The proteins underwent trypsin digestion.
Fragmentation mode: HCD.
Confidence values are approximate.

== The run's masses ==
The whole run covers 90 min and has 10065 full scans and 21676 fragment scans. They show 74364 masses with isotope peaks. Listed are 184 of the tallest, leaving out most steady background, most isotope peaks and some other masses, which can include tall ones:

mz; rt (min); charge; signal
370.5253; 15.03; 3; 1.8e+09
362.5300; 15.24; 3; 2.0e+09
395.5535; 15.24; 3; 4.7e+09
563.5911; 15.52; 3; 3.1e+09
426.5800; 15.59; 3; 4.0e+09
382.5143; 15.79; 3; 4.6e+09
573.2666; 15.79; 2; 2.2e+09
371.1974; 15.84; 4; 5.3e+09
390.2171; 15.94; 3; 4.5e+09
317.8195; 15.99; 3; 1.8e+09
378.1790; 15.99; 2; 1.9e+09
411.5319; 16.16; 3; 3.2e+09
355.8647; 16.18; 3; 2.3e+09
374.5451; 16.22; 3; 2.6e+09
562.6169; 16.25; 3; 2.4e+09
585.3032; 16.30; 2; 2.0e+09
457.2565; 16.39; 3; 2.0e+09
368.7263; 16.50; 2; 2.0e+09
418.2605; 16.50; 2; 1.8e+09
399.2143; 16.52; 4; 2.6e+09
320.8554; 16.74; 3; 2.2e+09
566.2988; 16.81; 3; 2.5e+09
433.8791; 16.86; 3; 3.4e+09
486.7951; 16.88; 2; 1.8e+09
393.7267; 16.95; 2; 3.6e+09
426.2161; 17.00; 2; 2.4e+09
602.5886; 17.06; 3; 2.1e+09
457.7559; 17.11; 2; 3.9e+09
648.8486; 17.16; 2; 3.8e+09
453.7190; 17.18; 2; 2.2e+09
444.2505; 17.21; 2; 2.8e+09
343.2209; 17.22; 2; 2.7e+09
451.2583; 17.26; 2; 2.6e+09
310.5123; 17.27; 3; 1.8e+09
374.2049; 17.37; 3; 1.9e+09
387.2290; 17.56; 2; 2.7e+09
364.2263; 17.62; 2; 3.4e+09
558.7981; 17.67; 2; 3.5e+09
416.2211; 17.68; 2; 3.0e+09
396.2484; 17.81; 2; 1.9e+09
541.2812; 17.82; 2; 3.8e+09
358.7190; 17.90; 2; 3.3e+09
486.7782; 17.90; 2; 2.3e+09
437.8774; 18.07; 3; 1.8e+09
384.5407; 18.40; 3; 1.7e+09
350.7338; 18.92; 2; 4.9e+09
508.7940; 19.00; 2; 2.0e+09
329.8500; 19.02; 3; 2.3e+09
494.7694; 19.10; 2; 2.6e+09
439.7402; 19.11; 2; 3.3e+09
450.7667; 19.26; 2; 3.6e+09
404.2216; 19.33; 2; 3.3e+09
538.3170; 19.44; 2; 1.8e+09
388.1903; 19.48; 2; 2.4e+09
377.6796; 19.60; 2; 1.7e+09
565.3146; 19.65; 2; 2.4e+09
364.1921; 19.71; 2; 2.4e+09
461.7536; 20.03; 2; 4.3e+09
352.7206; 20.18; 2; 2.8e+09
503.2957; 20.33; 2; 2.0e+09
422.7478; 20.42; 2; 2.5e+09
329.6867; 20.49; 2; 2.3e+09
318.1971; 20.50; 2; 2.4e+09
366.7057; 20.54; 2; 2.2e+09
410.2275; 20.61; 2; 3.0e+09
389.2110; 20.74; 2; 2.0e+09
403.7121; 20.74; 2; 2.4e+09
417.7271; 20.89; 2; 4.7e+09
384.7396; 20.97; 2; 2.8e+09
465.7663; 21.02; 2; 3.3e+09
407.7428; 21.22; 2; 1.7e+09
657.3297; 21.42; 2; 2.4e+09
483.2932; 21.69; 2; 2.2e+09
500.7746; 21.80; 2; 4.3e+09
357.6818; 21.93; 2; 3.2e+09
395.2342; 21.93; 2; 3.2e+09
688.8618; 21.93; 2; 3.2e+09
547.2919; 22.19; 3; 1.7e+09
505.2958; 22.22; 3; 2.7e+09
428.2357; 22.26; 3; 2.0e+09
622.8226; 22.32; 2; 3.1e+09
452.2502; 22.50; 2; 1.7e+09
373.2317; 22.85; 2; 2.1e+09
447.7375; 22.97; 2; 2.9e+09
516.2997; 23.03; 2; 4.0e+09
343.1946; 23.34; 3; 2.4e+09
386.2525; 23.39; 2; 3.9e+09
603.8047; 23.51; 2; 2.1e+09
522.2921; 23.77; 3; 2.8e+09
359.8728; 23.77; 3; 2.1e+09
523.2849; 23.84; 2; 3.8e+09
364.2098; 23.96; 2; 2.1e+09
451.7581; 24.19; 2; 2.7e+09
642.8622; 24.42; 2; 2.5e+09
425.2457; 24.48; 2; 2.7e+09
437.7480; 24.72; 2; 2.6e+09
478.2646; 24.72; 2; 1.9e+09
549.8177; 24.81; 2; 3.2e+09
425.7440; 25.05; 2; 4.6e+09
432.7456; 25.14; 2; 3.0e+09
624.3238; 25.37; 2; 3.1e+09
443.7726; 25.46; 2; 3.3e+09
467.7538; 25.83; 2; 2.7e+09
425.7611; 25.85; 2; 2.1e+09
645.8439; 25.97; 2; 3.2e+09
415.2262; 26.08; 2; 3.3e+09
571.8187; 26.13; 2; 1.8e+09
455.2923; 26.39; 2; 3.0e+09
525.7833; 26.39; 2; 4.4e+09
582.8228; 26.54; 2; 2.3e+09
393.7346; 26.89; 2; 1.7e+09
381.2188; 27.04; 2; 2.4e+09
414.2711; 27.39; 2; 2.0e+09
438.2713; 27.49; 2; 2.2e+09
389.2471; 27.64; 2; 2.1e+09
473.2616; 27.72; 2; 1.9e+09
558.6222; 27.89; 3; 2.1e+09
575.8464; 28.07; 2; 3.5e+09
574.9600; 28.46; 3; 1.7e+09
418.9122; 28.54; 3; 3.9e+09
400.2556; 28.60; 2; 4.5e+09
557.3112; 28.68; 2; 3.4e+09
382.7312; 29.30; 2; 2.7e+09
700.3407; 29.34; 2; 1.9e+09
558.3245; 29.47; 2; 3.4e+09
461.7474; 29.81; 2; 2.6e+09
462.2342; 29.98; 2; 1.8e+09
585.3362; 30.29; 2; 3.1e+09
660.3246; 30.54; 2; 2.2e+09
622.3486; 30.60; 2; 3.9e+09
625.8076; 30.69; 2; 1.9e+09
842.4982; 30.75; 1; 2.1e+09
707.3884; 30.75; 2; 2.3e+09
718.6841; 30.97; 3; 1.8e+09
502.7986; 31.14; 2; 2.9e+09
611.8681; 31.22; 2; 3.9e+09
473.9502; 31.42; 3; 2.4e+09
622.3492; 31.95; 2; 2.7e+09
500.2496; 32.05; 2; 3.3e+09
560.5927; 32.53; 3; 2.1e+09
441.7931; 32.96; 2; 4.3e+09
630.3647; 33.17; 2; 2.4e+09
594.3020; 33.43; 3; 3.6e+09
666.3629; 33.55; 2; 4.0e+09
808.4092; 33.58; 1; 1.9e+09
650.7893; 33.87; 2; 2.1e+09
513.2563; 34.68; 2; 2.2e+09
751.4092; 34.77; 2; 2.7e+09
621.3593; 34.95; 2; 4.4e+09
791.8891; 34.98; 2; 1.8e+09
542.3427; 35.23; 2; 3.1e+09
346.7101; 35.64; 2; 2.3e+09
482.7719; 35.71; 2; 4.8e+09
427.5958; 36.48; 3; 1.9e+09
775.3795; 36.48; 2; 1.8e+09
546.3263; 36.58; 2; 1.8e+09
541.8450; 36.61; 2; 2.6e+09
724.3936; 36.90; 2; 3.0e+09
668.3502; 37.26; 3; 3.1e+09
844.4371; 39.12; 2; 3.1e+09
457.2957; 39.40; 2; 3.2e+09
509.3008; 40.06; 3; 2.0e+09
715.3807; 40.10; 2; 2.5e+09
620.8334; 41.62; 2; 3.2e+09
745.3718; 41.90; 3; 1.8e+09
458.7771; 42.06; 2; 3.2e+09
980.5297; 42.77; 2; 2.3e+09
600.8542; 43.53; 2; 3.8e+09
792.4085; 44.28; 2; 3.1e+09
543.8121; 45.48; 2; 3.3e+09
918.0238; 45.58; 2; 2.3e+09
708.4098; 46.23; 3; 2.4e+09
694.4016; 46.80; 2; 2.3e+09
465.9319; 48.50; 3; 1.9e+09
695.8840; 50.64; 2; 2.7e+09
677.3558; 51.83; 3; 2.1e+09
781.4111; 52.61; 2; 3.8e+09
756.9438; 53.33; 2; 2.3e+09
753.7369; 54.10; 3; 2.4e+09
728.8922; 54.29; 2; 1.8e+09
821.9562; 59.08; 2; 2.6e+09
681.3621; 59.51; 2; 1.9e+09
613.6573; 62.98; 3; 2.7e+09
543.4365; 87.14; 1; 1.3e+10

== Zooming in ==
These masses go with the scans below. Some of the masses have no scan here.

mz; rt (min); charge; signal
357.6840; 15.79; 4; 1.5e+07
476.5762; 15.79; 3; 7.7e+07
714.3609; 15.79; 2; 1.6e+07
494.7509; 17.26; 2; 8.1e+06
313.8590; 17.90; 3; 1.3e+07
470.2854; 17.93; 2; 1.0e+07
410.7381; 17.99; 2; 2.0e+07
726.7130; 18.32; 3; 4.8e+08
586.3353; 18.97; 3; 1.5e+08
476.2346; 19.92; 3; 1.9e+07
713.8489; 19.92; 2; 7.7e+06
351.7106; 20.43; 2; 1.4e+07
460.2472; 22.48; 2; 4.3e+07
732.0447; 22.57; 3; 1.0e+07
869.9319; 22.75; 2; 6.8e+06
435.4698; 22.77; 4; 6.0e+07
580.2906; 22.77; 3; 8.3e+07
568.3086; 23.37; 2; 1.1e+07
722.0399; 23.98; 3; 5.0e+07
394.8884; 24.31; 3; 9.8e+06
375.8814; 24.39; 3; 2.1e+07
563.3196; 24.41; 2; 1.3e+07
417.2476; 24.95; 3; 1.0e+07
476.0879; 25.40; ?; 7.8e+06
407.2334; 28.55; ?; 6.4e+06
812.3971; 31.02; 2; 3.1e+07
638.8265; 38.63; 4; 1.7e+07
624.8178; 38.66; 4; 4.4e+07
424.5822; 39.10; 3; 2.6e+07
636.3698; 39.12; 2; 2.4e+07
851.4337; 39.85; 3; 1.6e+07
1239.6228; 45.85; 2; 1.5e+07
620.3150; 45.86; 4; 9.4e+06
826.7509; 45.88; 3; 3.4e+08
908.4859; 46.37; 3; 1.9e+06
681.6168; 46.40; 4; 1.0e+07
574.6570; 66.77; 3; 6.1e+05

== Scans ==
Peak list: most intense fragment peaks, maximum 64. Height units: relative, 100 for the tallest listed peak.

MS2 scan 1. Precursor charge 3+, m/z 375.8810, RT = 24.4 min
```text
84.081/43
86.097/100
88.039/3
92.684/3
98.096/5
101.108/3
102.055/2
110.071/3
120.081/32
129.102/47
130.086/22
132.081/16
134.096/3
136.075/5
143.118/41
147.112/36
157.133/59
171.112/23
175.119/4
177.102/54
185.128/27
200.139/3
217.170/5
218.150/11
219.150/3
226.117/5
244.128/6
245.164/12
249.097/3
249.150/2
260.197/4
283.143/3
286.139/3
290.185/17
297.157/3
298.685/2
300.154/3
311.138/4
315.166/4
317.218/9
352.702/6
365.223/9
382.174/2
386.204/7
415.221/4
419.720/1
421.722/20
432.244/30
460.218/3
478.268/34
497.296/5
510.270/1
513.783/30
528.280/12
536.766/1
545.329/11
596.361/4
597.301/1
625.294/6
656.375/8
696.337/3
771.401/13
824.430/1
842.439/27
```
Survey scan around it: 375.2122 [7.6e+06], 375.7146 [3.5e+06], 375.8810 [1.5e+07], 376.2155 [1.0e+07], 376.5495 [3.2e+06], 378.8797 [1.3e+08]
Ranking:
- VALADKYFAK 0.99
Peak identities:
84.081: immonium K-NH3
86.097: immonium L/I
88.039: immonium D
101.108: immonium K
120.081: immonium F
129.102: y1-H2O
130.086: y1-NH3
136.075: immonium Y
143.118: a2
147.112: y1
157.133: AL-CO internal
171.112: b2
185.128: AL internal
200.139: y2-H2O
218.150: y2
244.128: DK internal
283.143: YF-CO internal
300.154: LAD internal
311.138: YF internal
315.166: ADK internal
382.174: YFA internal
386.204: y6++
421.722: y7++
478.268: y8++
510.270: y4-H2O
513.783: y9++
528.280: y4
656.375: y5
771.401: y6
824.430: y7-H2O
842.439: y7

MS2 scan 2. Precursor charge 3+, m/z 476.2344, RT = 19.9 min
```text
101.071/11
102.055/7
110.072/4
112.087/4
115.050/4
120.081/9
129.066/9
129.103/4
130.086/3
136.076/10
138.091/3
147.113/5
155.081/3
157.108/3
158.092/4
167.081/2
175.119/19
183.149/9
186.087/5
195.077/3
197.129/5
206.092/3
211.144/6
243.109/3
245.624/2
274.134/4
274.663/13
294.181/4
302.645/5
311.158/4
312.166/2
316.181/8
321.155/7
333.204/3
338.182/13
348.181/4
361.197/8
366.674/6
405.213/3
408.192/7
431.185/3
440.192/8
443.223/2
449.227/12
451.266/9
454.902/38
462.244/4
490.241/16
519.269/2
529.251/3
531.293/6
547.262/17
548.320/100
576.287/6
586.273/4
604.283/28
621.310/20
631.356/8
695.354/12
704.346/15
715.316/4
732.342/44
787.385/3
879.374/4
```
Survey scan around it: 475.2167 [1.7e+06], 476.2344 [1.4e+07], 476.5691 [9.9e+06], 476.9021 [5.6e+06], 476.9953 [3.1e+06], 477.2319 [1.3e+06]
Ranking:
- RGFEGGQM(ox)PLYR 0.90
- RGFEGGQM(ox)PIYR 0.10
Mass alone cannot separate the I and L versions.
Peak identities (first sequence):
101.071: immonium Q
102.055: immonium E
112.087: immonium R-NH3
115.050: GG internal
120.081: immonium F
136.076: immonium Y
157.108: y1-H2O
158.092: y1-NH3
175.119: y1
183.149: PL-CO internal
186.087: GQ internal
211.144: PL internal
243.109: GGQ internal
245.624: b4++
274.134: b5++
274.663: y4++
302.645: b6++
316.181: y5-CH4SO++
321.155: y2-NH3
333.204: a3
338.182: y2
348.181: y5++
361.197: b3
366.674: b7++
431.185: b8-H2O++
440.192: b8++
451.266: y3
454.902: precursor-CH4SO+++
462.244: a4
490.241: b4
519.269: a5
529.251: b5-H2O
531.293: y4-NH3
547.262: b5
548.320: y4
576.287: a6
586.273: b6-H2O
604.283: b6
631.356: y5-CH4SO
695.354: y5
704.346: a7
715.316: b7-NH3
732.342: b7
879.374: b8

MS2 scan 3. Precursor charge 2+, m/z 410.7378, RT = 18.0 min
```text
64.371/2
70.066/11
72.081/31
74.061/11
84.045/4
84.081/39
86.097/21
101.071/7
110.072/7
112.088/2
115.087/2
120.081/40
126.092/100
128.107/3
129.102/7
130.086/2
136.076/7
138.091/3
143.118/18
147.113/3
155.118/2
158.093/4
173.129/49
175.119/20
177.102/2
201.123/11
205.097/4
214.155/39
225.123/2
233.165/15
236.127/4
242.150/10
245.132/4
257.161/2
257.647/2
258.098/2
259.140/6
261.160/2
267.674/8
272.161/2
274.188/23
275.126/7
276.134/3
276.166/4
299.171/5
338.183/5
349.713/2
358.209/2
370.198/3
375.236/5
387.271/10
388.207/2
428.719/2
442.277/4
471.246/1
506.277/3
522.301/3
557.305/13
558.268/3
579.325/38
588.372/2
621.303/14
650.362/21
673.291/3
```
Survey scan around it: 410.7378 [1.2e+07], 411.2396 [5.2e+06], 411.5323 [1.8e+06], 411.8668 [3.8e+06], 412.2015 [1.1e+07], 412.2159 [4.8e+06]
Ranking:
- K(ac)AGFVTR 0.90
Peak identities:
72.081: immonium V
74.061: immonium T
112.088: immonium R-NH3
120.081: immonium F
126.092: immonium K(ac)-NH3
143.118: a1
158.093: y1-NH3
175.119: y1
214.155: a2
225.123: b2-NH3
242.150: b2
259.140: y2-NH3
276.134: AGF internal
276.166: y2
299.171: b3
358.209: y3-NH3
375.236: y3
522.301: y4
579.325: y5
650.362: y6

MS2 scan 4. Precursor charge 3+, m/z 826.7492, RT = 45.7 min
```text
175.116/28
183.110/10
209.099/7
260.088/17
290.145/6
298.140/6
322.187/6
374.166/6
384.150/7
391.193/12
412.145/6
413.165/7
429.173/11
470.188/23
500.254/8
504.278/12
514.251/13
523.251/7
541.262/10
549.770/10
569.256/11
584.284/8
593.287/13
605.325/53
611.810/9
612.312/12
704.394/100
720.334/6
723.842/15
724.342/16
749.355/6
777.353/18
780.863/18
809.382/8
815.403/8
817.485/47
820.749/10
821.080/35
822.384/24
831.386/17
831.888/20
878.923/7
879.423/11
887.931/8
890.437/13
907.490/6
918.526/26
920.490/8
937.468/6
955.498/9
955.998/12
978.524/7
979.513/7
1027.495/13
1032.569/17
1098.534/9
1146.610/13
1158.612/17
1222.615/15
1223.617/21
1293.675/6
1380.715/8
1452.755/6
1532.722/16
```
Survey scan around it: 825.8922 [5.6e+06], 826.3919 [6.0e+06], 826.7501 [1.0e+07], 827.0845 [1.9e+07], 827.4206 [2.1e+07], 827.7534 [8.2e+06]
Ranking:
- (pyro)-QVSDGVAHIHASFNNTIVTITDR 0.99
Peak identities:
260.088: SDG internal
290.145: y2
298.140: b3
322.187: AHI internal
374.166: y3-NH3
391.193: y3
413.165: b4
470.188: b5
504.278: y4
514.251: b10++
541.262: b11-NH3++
549.770: b11++
569.256: b6
584.284: b12-H2O++
593.287: b12++
605.325: y5
704.394: y6
723.842: b14++
724.342: b14++ isotope
749.355: a8
777.353: b8
780.863: b15++
817.485: y7
820.749: precursor-H2O+++
821.080: precursor-NH3+++
822.384: b16-H2O++
831.386: b16++
831.888: b16++ isotope
878.923: b17-H2O++
879.423: b17-NH3++
887.931: b17++
890.437: b9
918.526: y8
937.468: b18++
955.498: y17++
955.998: y17++ isotope
1027.495: b10
1032.569: y9
1098.534: b11
1146.610: y10
1293.675: y11
1380.715: y12

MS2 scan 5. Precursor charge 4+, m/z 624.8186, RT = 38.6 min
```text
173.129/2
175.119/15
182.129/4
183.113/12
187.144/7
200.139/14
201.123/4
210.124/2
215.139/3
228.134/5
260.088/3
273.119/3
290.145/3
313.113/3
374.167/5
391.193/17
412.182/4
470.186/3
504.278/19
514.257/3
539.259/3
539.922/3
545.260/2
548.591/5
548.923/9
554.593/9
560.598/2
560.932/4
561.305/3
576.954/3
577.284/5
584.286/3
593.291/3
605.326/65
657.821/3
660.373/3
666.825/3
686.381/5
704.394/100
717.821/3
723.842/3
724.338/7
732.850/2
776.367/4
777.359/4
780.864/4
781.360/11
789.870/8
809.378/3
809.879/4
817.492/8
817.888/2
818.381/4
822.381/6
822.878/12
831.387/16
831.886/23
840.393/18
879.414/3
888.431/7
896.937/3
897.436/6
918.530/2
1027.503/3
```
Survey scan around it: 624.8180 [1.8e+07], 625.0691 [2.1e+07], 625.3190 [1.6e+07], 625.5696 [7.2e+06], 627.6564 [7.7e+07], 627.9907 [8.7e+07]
Compared with scan 4, the neutral mass is about 18.02 Da heavier. Shared peaks include scan 4's y2, y3, y4, y5, y6 and y8. Moved by the same mass, divided by the ion's charge: that scan's b14++ to 732.850, b15++ to 789.870, b16++ to 840.393, b17++ to 896.937.
Ranking:
- QVSDGVAHIHASFN(deam)NTIVTITDR 0.65
- QVSDGVAHIHASFNN(deam)TIVTITDR 0.15
Same sequence; the site is what is uncertain.
Peak identities (first sequence):
173.129: VT-CO internal
175.119: y1
183.113: VT-H2O internal
187.144: TI-CO internal
200.139: a2
201.123: VT internal
210.124: b2-H2O
215.139: TI internal
228.134: b2
260.088: SDG internal
273.119: y2-NH3
290.145: y2
374.167: y3-NH3
391.193: y3
412.182: b4-H2O
470.186: b5-NH3
504.278: y4
514.257: b10-NH3++
560.598: b16+++
560.932: b16+++ isotope
593.291: b12-NH3++
605.326: y5
666.825: b13-NH3++
686.381: y6-H2O
704.394: y6
723.842: b14-H2O++
724.338: b14-NH3++
732.850: b14++
776.367: b8-H2O
777.359: b8-NH3
780.864: b15-H2O++
781.360: b15-NH3++
789.870: b15++
831.387: b16-H2O++
831.886: b16-NH3++
840.393: b16++
896.937: b17++
897.436: b17++ isotope
918.530: y8
1027.503: b10-NH3

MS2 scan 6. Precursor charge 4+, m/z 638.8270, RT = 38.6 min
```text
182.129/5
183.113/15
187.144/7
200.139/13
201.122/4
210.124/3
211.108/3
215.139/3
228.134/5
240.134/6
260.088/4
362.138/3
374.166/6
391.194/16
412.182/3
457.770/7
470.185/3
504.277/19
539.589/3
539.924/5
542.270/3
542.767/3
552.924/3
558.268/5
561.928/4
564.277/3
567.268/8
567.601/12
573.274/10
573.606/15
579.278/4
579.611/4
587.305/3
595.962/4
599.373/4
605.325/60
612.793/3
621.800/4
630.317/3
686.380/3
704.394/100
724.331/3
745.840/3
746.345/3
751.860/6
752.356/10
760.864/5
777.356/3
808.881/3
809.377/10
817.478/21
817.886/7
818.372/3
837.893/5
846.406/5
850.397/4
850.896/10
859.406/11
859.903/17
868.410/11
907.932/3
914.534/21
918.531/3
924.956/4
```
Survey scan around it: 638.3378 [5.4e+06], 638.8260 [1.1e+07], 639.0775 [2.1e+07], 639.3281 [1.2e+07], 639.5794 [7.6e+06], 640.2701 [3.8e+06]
Ranking:
- QVSDGVAHIH(cam)ASFNNTIVTITDR 0.25
- QVSDGVAH(cam)IHASFNNTIVTITDR 0.10
Same sequence; the site is what is uncertain.
Peak identities (first sequence):
183.113: VT-H2O internal
187.144: TI-CO internal
200.139: a2
201.122: VT internal
210.124: b2-H2O
211.108: b2-NH3
215.139: TI internal
228.134: b2
260.088: SDG internal
374.166: y3-NH3
391.194: y3
412.182: b4-H2O
470.185: b5-NH3
504.277: y4
542.270: b10-H2O++
542.767: b10-NH3++
579.278: b16+++
579.611: b16+++ isotope
605.325: y5
621.800: b12-NH3++
686.380: y6-H2O
704.394: y6
751.860: b14-H2O++
752.356: b14-NH3++
760.864: b14++
777.356: b8-NH3
808.881: b15-H2O++
809.377: b15-NH3++
817.478: y7
817.886: b15++
859.406: b16-H2O++
859.903: b16-NH3++
868.410: b16++
918.531: y8
924.956: b17++

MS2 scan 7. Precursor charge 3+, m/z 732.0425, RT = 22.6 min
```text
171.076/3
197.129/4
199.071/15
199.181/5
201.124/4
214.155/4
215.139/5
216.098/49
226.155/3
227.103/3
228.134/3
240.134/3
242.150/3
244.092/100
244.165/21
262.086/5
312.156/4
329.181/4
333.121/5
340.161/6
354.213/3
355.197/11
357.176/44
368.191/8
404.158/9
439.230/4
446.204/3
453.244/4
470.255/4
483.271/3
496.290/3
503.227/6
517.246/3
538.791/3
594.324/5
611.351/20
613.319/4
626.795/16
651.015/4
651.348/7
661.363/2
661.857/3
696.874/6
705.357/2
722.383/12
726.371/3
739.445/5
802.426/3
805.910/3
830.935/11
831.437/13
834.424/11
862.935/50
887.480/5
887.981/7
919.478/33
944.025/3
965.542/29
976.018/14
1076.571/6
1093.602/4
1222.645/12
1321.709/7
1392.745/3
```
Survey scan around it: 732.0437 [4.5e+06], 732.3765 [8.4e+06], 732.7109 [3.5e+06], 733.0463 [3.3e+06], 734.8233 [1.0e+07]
Ranking:
- (cam)-GEILGGM(ox)AAVEQPEKPAAQPK 0.55
- GE(cam)ILGGM(ox)AAVEQPEKPAAQPK 0.15
Same sequence; the site is what is uncertain.
Peak identities (first sequence):
216.098: a2
226.155: y2-H2O
227.103: PE internal
228.134: LGG internal
240.134: PAA internal
242.150: AAV internal
244.092: b2
244.165: y2
262.086: GGM(ox) internal
329.181: a3
333.121: GGM(ox)A internal
354.213: y3-H2O
355.197: y3-NH3
357.176: b3
368.191: PAAQ internal
483.271: y9++
538.791: y10-NH3++
594.324: y6-NH3
611.351: y6
613.319: y18+++
651.015: y19+++
651.348: y19+++ isotope
661.363: y12++
696.874: y13++
726.371: precursor-NH3+++
739.445: y7
802.426: y16-CH4SO++
805.910: y15++
830.935: y17-CH4SO++
831.437: y17-CH4SO++ isotope
834.424: y16++
862.935: y17++
887.480: y18-CH4SO++
887.981: y18-CH4SO++ isotope
919.478: y18++
944.025: y19-CH4SO++
965.542: y9
976.018: y19++
1076.571: y10-NH3
1093.602: y10
1222.645: y11
1321.709: y12
1392.745: y13

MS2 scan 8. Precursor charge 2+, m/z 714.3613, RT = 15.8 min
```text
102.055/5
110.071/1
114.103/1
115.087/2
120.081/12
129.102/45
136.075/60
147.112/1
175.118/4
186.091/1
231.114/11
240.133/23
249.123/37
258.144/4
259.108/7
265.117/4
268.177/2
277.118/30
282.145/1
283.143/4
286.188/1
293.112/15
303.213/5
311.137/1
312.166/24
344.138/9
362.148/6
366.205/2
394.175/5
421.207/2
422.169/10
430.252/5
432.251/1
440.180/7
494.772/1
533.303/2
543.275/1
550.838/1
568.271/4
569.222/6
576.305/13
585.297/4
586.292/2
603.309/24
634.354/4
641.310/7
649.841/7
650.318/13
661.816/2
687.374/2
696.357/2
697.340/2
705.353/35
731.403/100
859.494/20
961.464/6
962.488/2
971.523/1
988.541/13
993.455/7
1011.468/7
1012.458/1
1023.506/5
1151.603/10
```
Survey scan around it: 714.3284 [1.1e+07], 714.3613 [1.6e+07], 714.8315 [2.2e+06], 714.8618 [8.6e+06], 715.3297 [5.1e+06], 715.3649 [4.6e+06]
Ranking:
- EFYEKPTTERK 0.99
Peak identities:
102.055: a1
120.081: immonium F
129.102: y1-H2O
136.075: immonium Y
147.112: y1
240.133: EK-H2O internal
249.123: a2
258.144: EK internal
259.108: b2-H2O
265.117: YE-CO internal
277.118: b2
283.143: FY-CO internal
286.188: y2-NH3
293.112: YE internal
303.213: y2
311.137: FY internal
366.205: y6++
421.207: YEK internal
422.169: b3-H2O
430.252: y7++
432.251: y3
440.180: b3
494.772: y8++
533.303: y4
568.271: FYEK internal
569.222: b4
576.305: y9++
585.297: PTTER internal
634.354: y5
641.310: b10++
649.841: y10++
705.353: precursor-H2O++
731.403: y6
859.494: y7
988.541: y8
1151.603: y9

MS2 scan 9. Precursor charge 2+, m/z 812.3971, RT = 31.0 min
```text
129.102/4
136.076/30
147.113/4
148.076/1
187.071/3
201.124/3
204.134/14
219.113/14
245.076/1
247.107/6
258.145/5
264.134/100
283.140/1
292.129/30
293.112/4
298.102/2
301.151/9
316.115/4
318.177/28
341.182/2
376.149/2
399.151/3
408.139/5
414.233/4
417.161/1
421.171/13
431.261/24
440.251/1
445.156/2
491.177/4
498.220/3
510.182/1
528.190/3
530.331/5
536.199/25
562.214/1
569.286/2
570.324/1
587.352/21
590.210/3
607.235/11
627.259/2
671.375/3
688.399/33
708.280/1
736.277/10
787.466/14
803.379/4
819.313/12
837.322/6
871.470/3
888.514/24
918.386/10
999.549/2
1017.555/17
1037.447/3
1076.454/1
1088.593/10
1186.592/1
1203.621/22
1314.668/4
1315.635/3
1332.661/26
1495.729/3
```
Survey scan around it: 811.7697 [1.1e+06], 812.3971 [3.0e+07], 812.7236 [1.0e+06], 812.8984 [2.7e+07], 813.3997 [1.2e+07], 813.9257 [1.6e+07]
Ranking:
- (cam)-AYEDAETVTGVINGK 0.80
Peak identities:
129.102: y1-H2O
136.076: immonium Y
147.113: y1
187.071: DA internal
201.124: TV internal
204.134: y2
245.076: ED internal
258.145: VTG internal
264.134: a2
292.129: b2
293.112: YE internal
298.102: EDA-H2O internal
301.151: y3-NH3
316.115: EDA internal
318.177: y3
408.139: YED internal
414.233: y4-NH3
417.161: DAET internal
421.171: b3
431.261: y4
445.156: EDAE internal
530.331: y5
536.199: b4
570.324: y6-NH3
587.352: y6
607.235: b5
671.375: y7-NH3
688.399: y7
708.280: a6
736.277: b6
787.466: y8
819.313: b7-H2O
837.322: b7
888.514: y9
918.386: b8-H2O
999.549: y10-H2O
1017.555: y10
1037.447: b9
1076.454: b10-H2O
1088.593: y11
1186.592: y12-NH3
1203.621: y12
1315.635: y13-NH3
1332.661: y13
1495.729: y14

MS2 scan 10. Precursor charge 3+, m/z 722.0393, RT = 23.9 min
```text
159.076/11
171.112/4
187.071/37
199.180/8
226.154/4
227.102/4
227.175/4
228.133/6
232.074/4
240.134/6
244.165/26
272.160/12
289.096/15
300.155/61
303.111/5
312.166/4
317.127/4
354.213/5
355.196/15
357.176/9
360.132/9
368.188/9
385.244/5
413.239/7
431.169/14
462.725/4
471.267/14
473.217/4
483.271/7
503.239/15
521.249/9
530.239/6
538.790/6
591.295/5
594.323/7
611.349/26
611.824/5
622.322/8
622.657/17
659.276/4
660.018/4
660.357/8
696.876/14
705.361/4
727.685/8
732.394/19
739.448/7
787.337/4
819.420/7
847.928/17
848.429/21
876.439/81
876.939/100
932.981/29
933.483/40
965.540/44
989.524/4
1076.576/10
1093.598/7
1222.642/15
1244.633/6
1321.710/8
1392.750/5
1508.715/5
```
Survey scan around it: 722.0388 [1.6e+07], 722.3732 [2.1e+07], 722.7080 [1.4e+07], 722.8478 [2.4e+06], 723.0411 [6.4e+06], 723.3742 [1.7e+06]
Ranking: unidentified

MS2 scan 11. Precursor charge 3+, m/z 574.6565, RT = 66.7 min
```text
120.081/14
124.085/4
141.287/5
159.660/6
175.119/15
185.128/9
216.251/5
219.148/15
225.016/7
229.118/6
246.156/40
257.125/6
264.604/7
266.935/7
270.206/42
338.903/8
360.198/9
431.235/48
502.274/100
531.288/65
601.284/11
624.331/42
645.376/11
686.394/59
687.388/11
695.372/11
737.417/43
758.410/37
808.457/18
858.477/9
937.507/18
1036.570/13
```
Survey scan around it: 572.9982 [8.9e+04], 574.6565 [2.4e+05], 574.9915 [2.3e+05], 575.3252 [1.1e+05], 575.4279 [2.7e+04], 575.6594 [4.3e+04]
Ranking:
- AELE(-h2o)AKLAEVLAAANAR 0.45
- AE(-h2o)LEAKLAEVLAAANAR 0.40
Same sequence; the site is what is uncertain.
Peak identities (first sequence):
175.119: y1
185.128: LA internal
229.118: EV internal
246.156: y2
257.125: AAN internal
360.198: y3
431.235: y4
502.274: y5
624.331: b6
686.394: y7
737.417: b7
808.457: b8
937.507: b9
1036.570: b10

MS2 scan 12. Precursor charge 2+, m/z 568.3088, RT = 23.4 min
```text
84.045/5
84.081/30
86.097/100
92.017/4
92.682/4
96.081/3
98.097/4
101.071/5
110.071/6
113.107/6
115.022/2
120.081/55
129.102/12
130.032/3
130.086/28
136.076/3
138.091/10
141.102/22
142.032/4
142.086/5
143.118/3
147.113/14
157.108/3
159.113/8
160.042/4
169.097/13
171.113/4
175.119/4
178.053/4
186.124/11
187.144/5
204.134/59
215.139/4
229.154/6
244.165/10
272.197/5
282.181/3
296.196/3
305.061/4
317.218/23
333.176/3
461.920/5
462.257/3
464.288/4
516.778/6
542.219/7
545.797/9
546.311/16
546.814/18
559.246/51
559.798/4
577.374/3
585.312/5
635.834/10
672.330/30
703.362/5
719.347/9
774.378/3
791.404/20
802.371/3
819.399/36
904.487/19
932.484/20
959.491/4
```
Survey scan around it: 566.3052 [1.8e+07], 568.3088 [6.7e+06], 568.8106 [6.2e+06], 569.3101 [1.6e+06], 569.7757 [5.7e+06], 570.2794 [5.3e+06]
Ranking: no peptide assigned

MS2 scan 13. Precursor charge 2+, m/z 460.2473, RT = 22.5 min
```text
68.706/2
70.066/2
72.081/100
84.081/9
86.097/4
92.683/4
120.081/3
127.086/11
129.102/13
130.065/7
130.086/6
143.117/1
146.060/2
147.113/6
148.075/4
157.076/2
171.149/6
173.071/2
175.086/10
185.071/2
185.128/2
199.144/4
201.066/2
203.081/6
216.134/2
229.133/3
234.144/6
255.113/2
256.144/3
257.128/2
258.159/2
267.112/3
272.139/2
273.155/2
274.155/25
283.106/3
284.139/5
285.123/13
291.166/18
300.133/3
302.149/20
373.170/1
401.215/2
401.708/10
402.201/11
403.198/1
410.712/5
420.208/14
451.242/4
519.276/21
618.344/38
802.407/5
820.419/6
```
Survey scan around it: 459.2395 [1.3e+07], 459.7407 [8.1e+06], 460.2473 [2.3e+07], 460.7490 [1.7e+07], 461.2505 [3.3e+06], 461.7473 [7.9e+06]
Ranking:
- VW(ox)VVEGSK 0.90
Peak identities:
72.081: immonium V
84.081: immonium K-NH3
129.102: y1-H2O
130.086: y1-NH3
147.113: y1
171.149: VV-CO internal
199.144: VV internal
216.134: y2-H2O
234.144: y2
273.155: y3-H2O
274.155: a2
284.139: b2-H2O
291.166: y3
302.149: b2
373.170: VEGS internal
401.215: b3
401.708: y7-H2O++
402.201: y4-H2O
410.712: y7++
420.208: y4
451.242: precursor-H2O++
519.276: y5
618.344: y6
802.407: y7-H2O
820.419: y7

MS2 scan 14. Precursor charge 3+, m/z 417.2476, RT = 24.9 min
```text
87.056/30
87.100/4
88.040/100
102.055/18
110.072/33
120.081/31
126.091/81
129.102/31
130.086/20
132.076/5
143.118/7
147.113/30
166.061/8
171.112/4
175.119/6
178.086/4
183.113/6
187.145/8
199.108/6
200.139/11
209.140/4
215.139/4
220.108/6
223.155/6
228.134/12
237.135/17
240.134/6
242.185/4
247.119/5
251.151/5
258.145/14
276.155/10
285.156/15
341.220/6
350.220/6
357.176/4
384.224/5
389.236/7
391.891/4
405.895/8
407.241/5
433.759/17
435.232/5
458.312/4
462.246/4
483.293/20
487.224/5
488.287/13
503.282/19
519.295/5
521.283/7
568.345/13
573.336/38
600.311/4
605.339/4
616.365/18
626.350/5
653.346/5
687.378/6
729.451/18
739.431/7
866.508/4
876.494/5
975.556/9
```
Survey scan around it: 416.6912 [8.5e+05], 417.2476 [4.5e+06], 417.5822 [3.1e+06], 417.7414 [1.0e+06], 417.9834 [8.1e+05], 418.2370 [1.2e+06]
Ranking:
- NK(ac)VHIINLEK 0.90
Peak identities:
87.056: a1
102.055: immonium E
110.072: immonium H
126.091: immonium K(ac)-NH3
129.102: y1-H2O
130.086: y1-NH3
143.118: immonium K(ac)
147.113: y1
258.145: y2-H2O
276.155: y2
285.156: b2
341.220: IIN internal
350.220: VHI internal
357.176: NLE internal
384.224: b3
389.236: y3
407.241: K(ac)VH internal
433.759: y7++
483.293: y8++
503.282: y4
521.283: b4
568.345: y9++
616.365: y5
729.451: y6
866.508: y7

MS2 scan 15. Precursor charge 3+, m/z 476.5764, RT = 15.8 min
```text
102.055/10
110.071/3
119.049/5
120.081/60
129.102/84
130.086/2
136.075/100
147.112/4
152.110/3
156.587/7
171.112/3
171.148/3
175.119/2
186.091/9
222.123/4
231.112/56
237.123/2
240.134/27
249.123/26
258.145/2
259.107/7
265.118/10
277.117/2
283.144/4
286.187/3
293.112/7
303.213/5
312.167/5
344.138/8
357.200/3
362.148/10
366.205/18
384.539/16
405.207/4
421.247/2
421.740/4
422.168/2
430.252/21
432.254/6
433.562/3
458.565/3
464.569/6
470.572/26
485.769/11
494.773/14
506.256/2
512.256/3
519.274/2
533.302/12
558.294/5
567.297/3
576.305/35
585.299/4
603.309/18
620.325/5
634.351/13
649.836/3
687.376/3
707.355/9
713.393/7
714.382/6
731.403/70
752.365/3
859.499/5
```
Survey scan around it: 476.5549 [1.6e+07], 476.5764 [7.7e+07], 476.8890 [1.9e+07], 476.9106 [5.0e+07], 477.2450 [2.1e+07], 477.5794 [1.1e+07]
Same neutral mass as scan 8, in a different charge state and at about the same time. Recurring here: scan 8's y5, y6, y6++, y7, y7++, y8++, y9++ and y10++.
Ranking:
- EFYEKPTTERK 0.99
Peak identities:
102.055: a1
120.081: immonium F
129.102: y1-H2O
130.086: y1-NH3
136.075: immonium Y
147.112: y1
152.110: y2++
240.134: EK-H2O internal
249.123: a2
258.145: EK internal
259.107: b2-H2O
265.118: YE-CO internal
277.117: b2
286.187: y2-NH3
293.112: YE internal
303.213: y2
357.200: y6-H2O++
366.205: y6++
384.539: y9+++
421.247: y7-H2O++
421.740: y7-NH3++
422.168: b3-H2O
430.252: y7++
432.254: y3
433.562: y10+++
470.572: precursor-H2O+++
485.769: y8-H2O++
494.773: y8++
533.302: y4
567.297: y9-H2O++
576.305: y9++
585.299: PTTER internal
634.351: y5
649.836: y10++
713.393: y6-H2O
714.382: y6-NH3
731.403: y6
859.499: y7

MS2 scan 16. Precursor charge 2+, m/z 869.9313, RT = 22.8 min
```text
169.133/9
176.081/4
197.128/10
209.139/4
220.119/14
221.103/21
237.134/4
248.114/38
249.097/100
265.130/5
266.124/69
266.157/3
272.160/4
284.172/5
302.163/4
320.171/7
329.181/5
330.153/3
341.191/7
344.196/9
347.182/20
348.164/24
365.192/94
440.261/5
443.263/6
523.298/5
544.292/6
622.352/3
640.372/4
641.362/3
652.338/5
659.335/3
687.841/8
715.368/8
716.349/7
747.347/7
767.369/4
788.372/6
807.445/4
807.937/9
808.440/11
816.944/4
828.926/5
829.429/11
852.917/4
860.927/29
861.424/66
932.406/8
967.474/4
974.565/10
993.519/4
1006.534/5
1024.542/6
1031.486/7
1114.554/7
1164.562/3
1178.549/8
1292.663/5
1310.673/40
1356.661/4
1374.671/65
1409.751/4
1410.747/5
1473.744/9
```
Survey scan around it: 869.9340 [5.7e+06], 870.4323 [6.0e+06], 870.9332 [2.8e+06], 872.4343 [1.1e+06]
Ranking:
- QHVPVFVTDEM(ox)VGHK 0.99
Peak identities:
169.133: VP-CO internal
197.128: VP internal
209.139: HV-CO internal
237.134: HV internal
248.114: b2-H2O
249.097: b2-NH3
266.124: b2
284.172: y2
341.191: y3
344.196: PVF internal
347.182: b3-H2O
348.164: b3-NH3
365.192: b3
440.261: y4
443.263: VPVF internal
523.298: y5-CH4SO
544.292: b5-NH3
652.338: y6-CH4SO
659.335: PVFVTD internal
687.841: y12++
716.349: y6
767.369: y7-CH4SO
788.372: b14-NH3++
807.445: b7
860.927: precursor-H2O++
861.424: precursor-NH3++
932.406: y8
1031.486: y9
1114.554: y10-CH4SO
1178.549: y10
1310.673: y12-CH4SO
1356.661: y12-H2O
1374.671: y12
1473.744: y13

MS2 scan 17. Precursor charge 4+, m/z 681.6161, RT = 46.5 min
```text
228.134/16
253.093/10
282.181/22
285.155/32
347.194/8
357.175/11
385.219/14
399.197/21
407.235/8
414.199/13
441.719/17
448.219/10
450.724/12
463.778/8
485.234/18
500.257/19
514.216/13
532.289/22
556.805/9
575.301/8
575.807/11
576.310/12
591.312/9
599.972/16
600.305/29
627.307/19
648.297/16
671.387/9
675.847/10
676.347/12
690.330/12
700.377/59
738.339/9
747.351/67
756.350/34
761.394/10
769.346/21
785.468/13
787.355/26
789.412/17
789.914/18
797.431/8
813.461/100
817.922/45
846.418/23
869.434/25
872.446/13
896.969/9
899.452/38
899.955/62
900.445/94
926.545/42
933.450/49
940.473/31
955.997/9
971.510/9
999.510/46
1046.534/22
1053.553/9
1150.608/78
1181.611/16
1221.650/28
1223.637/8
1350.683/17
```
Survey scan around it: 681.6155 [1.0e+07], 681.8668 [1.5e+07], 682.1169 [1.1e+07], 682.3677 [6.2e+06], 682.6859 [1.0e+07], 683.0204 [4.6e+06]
Ranking:
- AANKFPAIIYGGK(ac)EAPLAIELDHDK 0.90
Peak identities:
228.134: GK(ac) internal
253.093: DH internal
282.181: PAI internal
285.155: GGK(ac) internal
357.175: GK(ac)E internal
385.219: b4
399.197: y3
407.235: b8++
414.199: GGK(ac)E internal
448.219: YGGK(ac) internal
463.778: b9++
532.289: b5
575.807: y10++
576.310: y10++ isotope
599.972: y16+++
600.305: y16+++ isotope
627.307: y5
675.847: y12++
676.347: y12++ isotope
700.377: b7
738.339: y6-H2O
756.350: y6
785.468: a8
789.412: y14++
789.914: y14++ isotope
813.461: b8
817.922: y15++
869.434: y7
899.452: y16++
899.955: y16++ isotope
926.545: b9
940.473: y8
955.997: y17++
1053.553: y9
1150.608: y10
1221.650: y11
1350.683: y12

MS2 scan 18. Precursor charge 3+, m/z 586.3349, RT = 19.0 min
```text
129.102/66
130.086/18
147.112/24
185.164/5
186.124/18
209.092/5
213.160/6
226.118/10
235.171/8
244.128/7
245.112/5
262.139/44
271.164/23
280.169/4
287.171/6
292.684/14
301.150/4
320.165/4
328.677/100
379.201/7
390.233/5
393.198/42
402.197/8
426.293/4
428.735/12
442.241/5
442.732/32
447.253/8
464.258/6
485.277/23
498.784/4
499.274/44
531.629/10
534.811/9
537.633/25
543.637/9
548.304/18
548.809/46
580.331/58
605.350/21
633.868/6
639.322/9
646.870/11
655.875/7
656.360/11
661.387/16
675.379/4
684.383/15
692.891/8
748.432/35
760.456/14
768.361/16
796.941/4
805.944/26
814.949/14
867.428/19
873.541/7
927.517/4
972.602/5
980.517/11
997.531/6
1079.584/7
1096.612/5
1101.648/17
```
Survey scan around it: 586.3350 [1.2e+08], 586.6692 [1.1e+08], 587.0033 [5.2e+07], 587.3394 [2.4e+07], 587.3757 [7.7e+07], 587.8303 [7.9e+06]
Ranking: unknown

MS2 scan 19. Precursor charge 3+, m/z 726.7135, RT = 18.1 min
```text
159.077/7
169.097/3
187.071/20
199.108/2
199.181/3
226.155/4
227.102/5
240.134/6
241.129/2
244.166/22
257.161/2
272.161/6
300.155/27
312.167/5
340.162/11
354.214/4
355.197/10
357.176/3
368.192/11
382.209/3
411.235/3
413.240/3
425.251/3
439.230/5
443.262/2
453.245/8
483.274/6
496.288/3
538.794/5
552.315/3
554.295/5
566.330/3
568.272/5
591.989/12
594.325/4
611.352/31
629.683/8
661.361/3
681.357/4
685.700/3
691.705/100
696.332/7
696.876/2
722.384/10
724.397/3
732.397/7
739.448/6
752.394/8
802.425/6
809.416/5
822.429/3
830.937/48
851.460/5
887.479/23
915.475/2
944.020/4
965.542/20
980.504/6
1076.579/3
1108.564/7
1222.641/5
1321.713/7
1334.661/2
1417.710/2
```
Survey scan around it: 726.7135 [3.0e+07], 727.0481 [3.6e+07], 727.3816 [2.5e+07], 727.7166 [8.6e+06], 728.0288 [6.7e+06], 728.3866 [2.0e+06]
Ranking: not identified

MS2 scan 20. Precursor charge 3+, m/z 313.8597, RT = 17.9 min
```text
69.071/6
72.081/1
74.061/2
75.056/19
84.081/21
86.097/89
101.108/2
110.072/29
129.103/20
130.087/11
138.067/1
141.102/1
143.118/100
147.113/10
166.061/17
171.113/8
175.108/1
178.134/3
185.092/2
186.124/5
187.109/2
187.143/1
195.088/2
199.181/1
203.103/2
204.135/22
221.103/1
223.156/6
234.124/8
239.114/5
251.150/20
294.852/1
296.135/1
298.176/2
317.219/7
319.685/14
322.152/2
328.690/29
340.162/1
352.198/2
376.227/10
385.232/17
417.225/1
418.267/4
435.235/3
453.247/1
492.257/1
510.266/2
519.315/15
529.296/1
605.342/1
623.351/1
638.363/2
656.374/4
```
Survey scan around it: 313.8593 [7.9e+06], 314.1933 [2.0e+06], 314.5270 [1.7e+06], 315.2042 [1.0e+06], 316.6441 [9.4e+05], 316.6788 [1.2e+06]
Ranking:
- GIIHTTIGK 0.99
Peak identities:
74.061: y1++
84.081: immonium K-NH3
86.097: immonium L/I
101.108: immonium K
110.072: immonium H
129.103: y1-H2O
130.087: y1-NH3
143.118: a2
147.113: y1
171.113: b2
175.108: TT-CO internal
185.092: TT-H2O internal
186.124: y2-H2O
187.109: y2-NH3
203.103: TT internal
204.135: y2
221.103: HT-H2O internal
223.156: IH-CO internal
239.114: HT internal
251.150: IH internal
294.852: y8+++
317.219: y3
319.685: y6-H2O++
322.152: HTT-H2O internal
328.690: y6++
340.162: HTT internal
352.198: IHT internal
376.227: y7-H2O++
385.232: y7++
418.267: y4
453.247: IHTT internal
519.315: y5
605.342: b6-H2O
623.351: b6
638.363: y6-H2O
656.374: y6

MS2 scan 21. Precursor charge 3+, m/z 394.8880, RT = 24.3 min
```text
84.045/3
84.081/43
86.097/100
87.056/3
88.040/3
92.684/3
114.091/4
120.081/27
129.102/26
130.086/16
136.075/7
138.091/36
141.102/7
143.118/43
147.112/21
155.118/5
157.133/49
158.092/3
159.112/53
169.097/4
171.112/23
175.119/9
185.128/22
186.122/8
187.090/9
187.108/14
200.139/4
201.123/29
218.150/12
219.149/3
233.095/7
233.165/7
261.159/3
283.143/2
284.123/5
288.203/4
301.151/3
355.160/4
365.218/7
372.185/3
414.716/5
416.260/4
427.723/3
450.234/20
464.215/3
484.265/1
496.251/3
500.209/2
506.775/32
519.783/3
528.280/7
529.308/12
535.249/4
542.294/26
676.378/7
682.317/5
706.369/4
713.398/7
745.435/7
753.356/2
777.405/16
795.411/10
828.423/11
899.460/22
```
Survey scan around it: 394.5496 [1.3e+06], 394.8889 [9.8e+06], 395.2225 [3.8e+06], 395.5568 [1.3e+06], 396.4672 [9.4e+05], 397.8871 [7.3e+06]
Relative to scan 1, this peptide measures about 57.02 Da heavier. The peaks in common include that scan's b2, y1, y2 and y4. Moved by the same mass, divided by the ion's charge: scan 1's y5 to 713.398, y6 to 828.423, y6++ to 414.716, y7 to 899.460, y7++ to 450.234.
Ranking:
- VALADK(cam)YFAK 0.85
Peak identities:
84.081: immonium K-NH3
86.097: immonium L/I
88.040: immonium D
120.081: immonium F
129.102: y1-H2O
130.086: y1-NH3
136.075: immonium Y
143.118: a2
147.112: y1
157.133: AL-CO internal
171.112: b2
185.128: AL internal
200.139: y2-H2O
201.123: y2-NH3
218.150: y2
301.151: DK(cam) internal
365.218: y3
372.185: ADK(cam) internal
414.716: y6++
450.234: y7++
464.215: DK(cam)Y internal
496.251: K(cam)YF internal
506.775: y8++
528.280: y4
535.249: ADK(cam)Y internal
542.294: y9++
713.398: y5
828.423: y6
899.460: y7

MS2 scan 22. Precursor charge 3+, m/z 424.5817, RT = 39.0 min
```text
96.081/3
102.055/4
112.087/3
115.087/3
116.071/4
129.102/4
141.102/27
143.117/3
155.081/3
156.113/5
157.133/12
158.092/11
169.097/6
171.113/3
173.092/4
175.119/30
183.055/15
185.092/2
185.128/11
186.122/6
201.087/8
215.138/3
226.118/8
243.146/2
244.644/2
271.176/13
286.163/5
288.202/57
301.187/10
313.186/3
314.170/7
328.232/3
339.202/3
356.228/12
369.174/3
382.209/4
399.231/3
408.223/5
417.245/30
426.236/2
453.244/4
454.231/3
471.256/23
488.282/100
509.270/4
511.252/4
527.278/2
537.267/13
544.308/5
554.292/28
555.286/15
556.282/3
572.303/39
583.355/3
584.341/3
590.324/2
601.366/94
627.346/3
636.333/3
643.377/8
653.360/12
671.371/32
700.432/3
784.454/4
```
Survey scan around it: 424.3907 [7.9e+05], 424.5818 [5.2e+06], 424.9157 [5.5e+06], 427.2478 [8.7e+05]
Ranking:
- (cam)-KGIDTVLAELR 0.85
Peak identities:
102.055: immonium E
112.087: immonium R-NH3
143.117: GI-CO internal
157.133: LA-CO internal
158.092: y1-NH3
171.113: GI internal
173.092: AE-CO internal
175.119: y1
185.128: LA internal
186.122: b1
201.087: AE internal
226.118: b2-NH3
243.146: b2
244.644: y4++
271.176: y2-NH3
288.202: y2
301.187: y5++
314.170: LAE internal
328.232: a3
339.202: b3-NH3
356.228: b3
399.231: y3-H2O
417.245: y3
453.244: b4-H2O
454.231: b4-NH3
471.256: b4
488.282: y4
544.308: a5
554.292: b5-H2O
572.303: b5
583.355: y5-H2O
584.341: y5-NH3
601.366: y5
643.377: a6
653.360: b6-H2O
671.371: b6
700.432: y6
784.454: b7

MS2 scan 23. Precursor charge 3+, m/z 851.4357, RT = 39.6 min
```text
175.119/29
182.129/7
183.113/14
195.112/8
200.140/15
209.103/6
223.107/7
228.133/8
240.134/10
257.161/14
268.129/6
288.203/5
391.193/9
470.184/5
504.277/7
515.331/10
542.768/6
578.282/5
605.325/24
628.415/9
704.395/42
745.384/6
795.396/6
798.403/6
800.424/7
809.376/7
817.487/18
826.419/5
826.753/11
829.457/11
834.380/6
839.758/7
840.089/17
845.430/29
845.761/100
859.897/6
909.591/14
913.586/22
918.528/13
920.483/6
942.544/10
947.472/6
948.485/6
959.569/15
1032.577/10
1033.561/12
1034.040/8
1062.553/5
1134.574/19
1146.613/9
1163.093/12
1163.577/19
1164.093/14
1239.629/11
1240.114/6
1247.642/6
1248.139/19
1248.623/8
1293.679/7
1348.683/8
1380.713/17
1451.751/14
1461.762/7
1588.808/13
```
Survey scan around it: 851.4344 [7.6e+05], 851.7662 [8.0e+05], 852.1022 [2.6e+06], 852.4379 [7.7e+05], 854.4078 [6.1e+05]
Relative to scan 4, this peptide measures about 74.06 Da heavier. Shared peaks include scan 4's y5, y6, y7, y8, y9, y10, y11 and y12.
Ranking:
- QVSDGVAH(cam)IHASFNNTIVTITDR 0.65
- (cam)-QVSDGVAHIHASFNNTIVTITDR 0.05
Same sequence; the site is what is uncertain.
Peak identities (first sequence):
175.119: y1
200.140: a2
209.103: HA internal
228.133: b2
391.193: y3
470.184: b5-NH3
504.277: y4
542.768: b10-NH3++
578.282: b11-NH3++
605.325: y5
704.395: y6
809.376: b15-NH3++
817.487: y7
834.380: b8-NH3
845.430: precursor-H2O+++
845.761: precursor-NH3+++
859.897: b16-NH3++
918.528: y8
948.485: y16++
1032.577: y9
1146.613: y10
1163.093: y21++
1293.679: y11
1380.713: y12
1451.751: y13
1588.808: y14

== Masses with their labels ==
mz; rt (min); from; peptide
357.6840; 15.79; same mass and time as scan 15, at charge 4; EFYEKPTTERK
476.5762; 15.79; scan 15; EFYEKPTTERK
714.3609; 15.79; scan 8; EFYEKPTTERK
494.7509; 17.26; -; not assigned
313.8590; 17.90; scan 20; GIIHTTIGK
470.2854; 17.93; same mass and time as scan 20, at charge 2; GIIHTTIGK
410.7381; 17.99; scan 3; K(ac)AGFVTR
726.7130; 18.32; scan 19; not assigned
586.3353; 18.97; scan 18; not assigned
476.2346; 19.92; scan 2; RGFEGGQM(ox)PLYR
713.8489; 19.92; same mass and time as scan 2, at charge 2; RGFEGGQM(ox)PLYR
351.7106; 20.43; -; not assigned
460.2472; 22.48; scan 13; VW(ox)VVEGSK
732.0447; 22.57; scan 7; (cam)-GEILGGM(ox)AAVEQPEKPAAQPK (uncertain)
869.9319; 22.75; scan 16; QHVPVFVTDEM(ox)VGHK
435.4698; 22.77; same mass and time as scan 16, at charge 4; QHVPVFVTDEM(ox)VGHK
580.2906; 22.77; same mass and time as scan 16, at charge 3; QHVPVFVTDEM(ox)VGHK
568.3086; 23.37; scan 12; not assigned
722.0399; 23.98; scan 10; not assigned
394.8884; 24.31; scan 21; VALADK(cam)YFAK
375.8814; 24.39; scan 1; VALADKYFAK
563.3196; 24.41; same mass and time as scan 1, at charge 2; VALADKYFAK
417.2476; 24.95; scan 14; NK(ac)VHIINLEK
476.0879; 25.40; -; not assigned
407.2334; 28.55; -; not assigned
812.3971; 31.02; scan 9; (cam)-AYEDAETVTGVINGK (uncertain)
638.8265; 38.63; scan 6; QVSDGVAHIH(cam)ASFNNTIVTITDR (only a guess)
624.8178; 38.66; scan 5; QVSDGVAHIHASFN(deam)NTIVTITDR (uncertain)
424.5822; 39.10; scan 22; (cam)-KGIDTVLAELR
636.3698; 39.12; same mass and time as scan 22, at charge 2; (cam)-KGIDTVLAELR
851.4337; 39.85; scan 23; QVSDGVAH(cam)IHASFNNTIVTITDR (uncertain)
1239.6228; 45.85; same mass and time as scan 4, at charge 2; (pyro)-QVSDGVAHIHASFNNTIVTITDR
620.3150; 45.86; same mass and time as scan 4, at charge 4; (pyro)-QVSDGVAHIHASFNNTIVTITDR
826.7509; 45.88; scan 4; (pyro)-QVSDGVAHIHASFNNTIVTITDR
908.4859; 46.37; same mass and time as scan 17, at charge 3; AANKFPAIIYGGK(ac)EAPLAIELDHDK
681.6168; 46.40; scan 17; AANKFPAIIYGGK(ac)EAPLAIELDHDK
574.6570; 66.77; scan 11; AELE(-h2o)AKLAEVLAAANAR (site uncertain)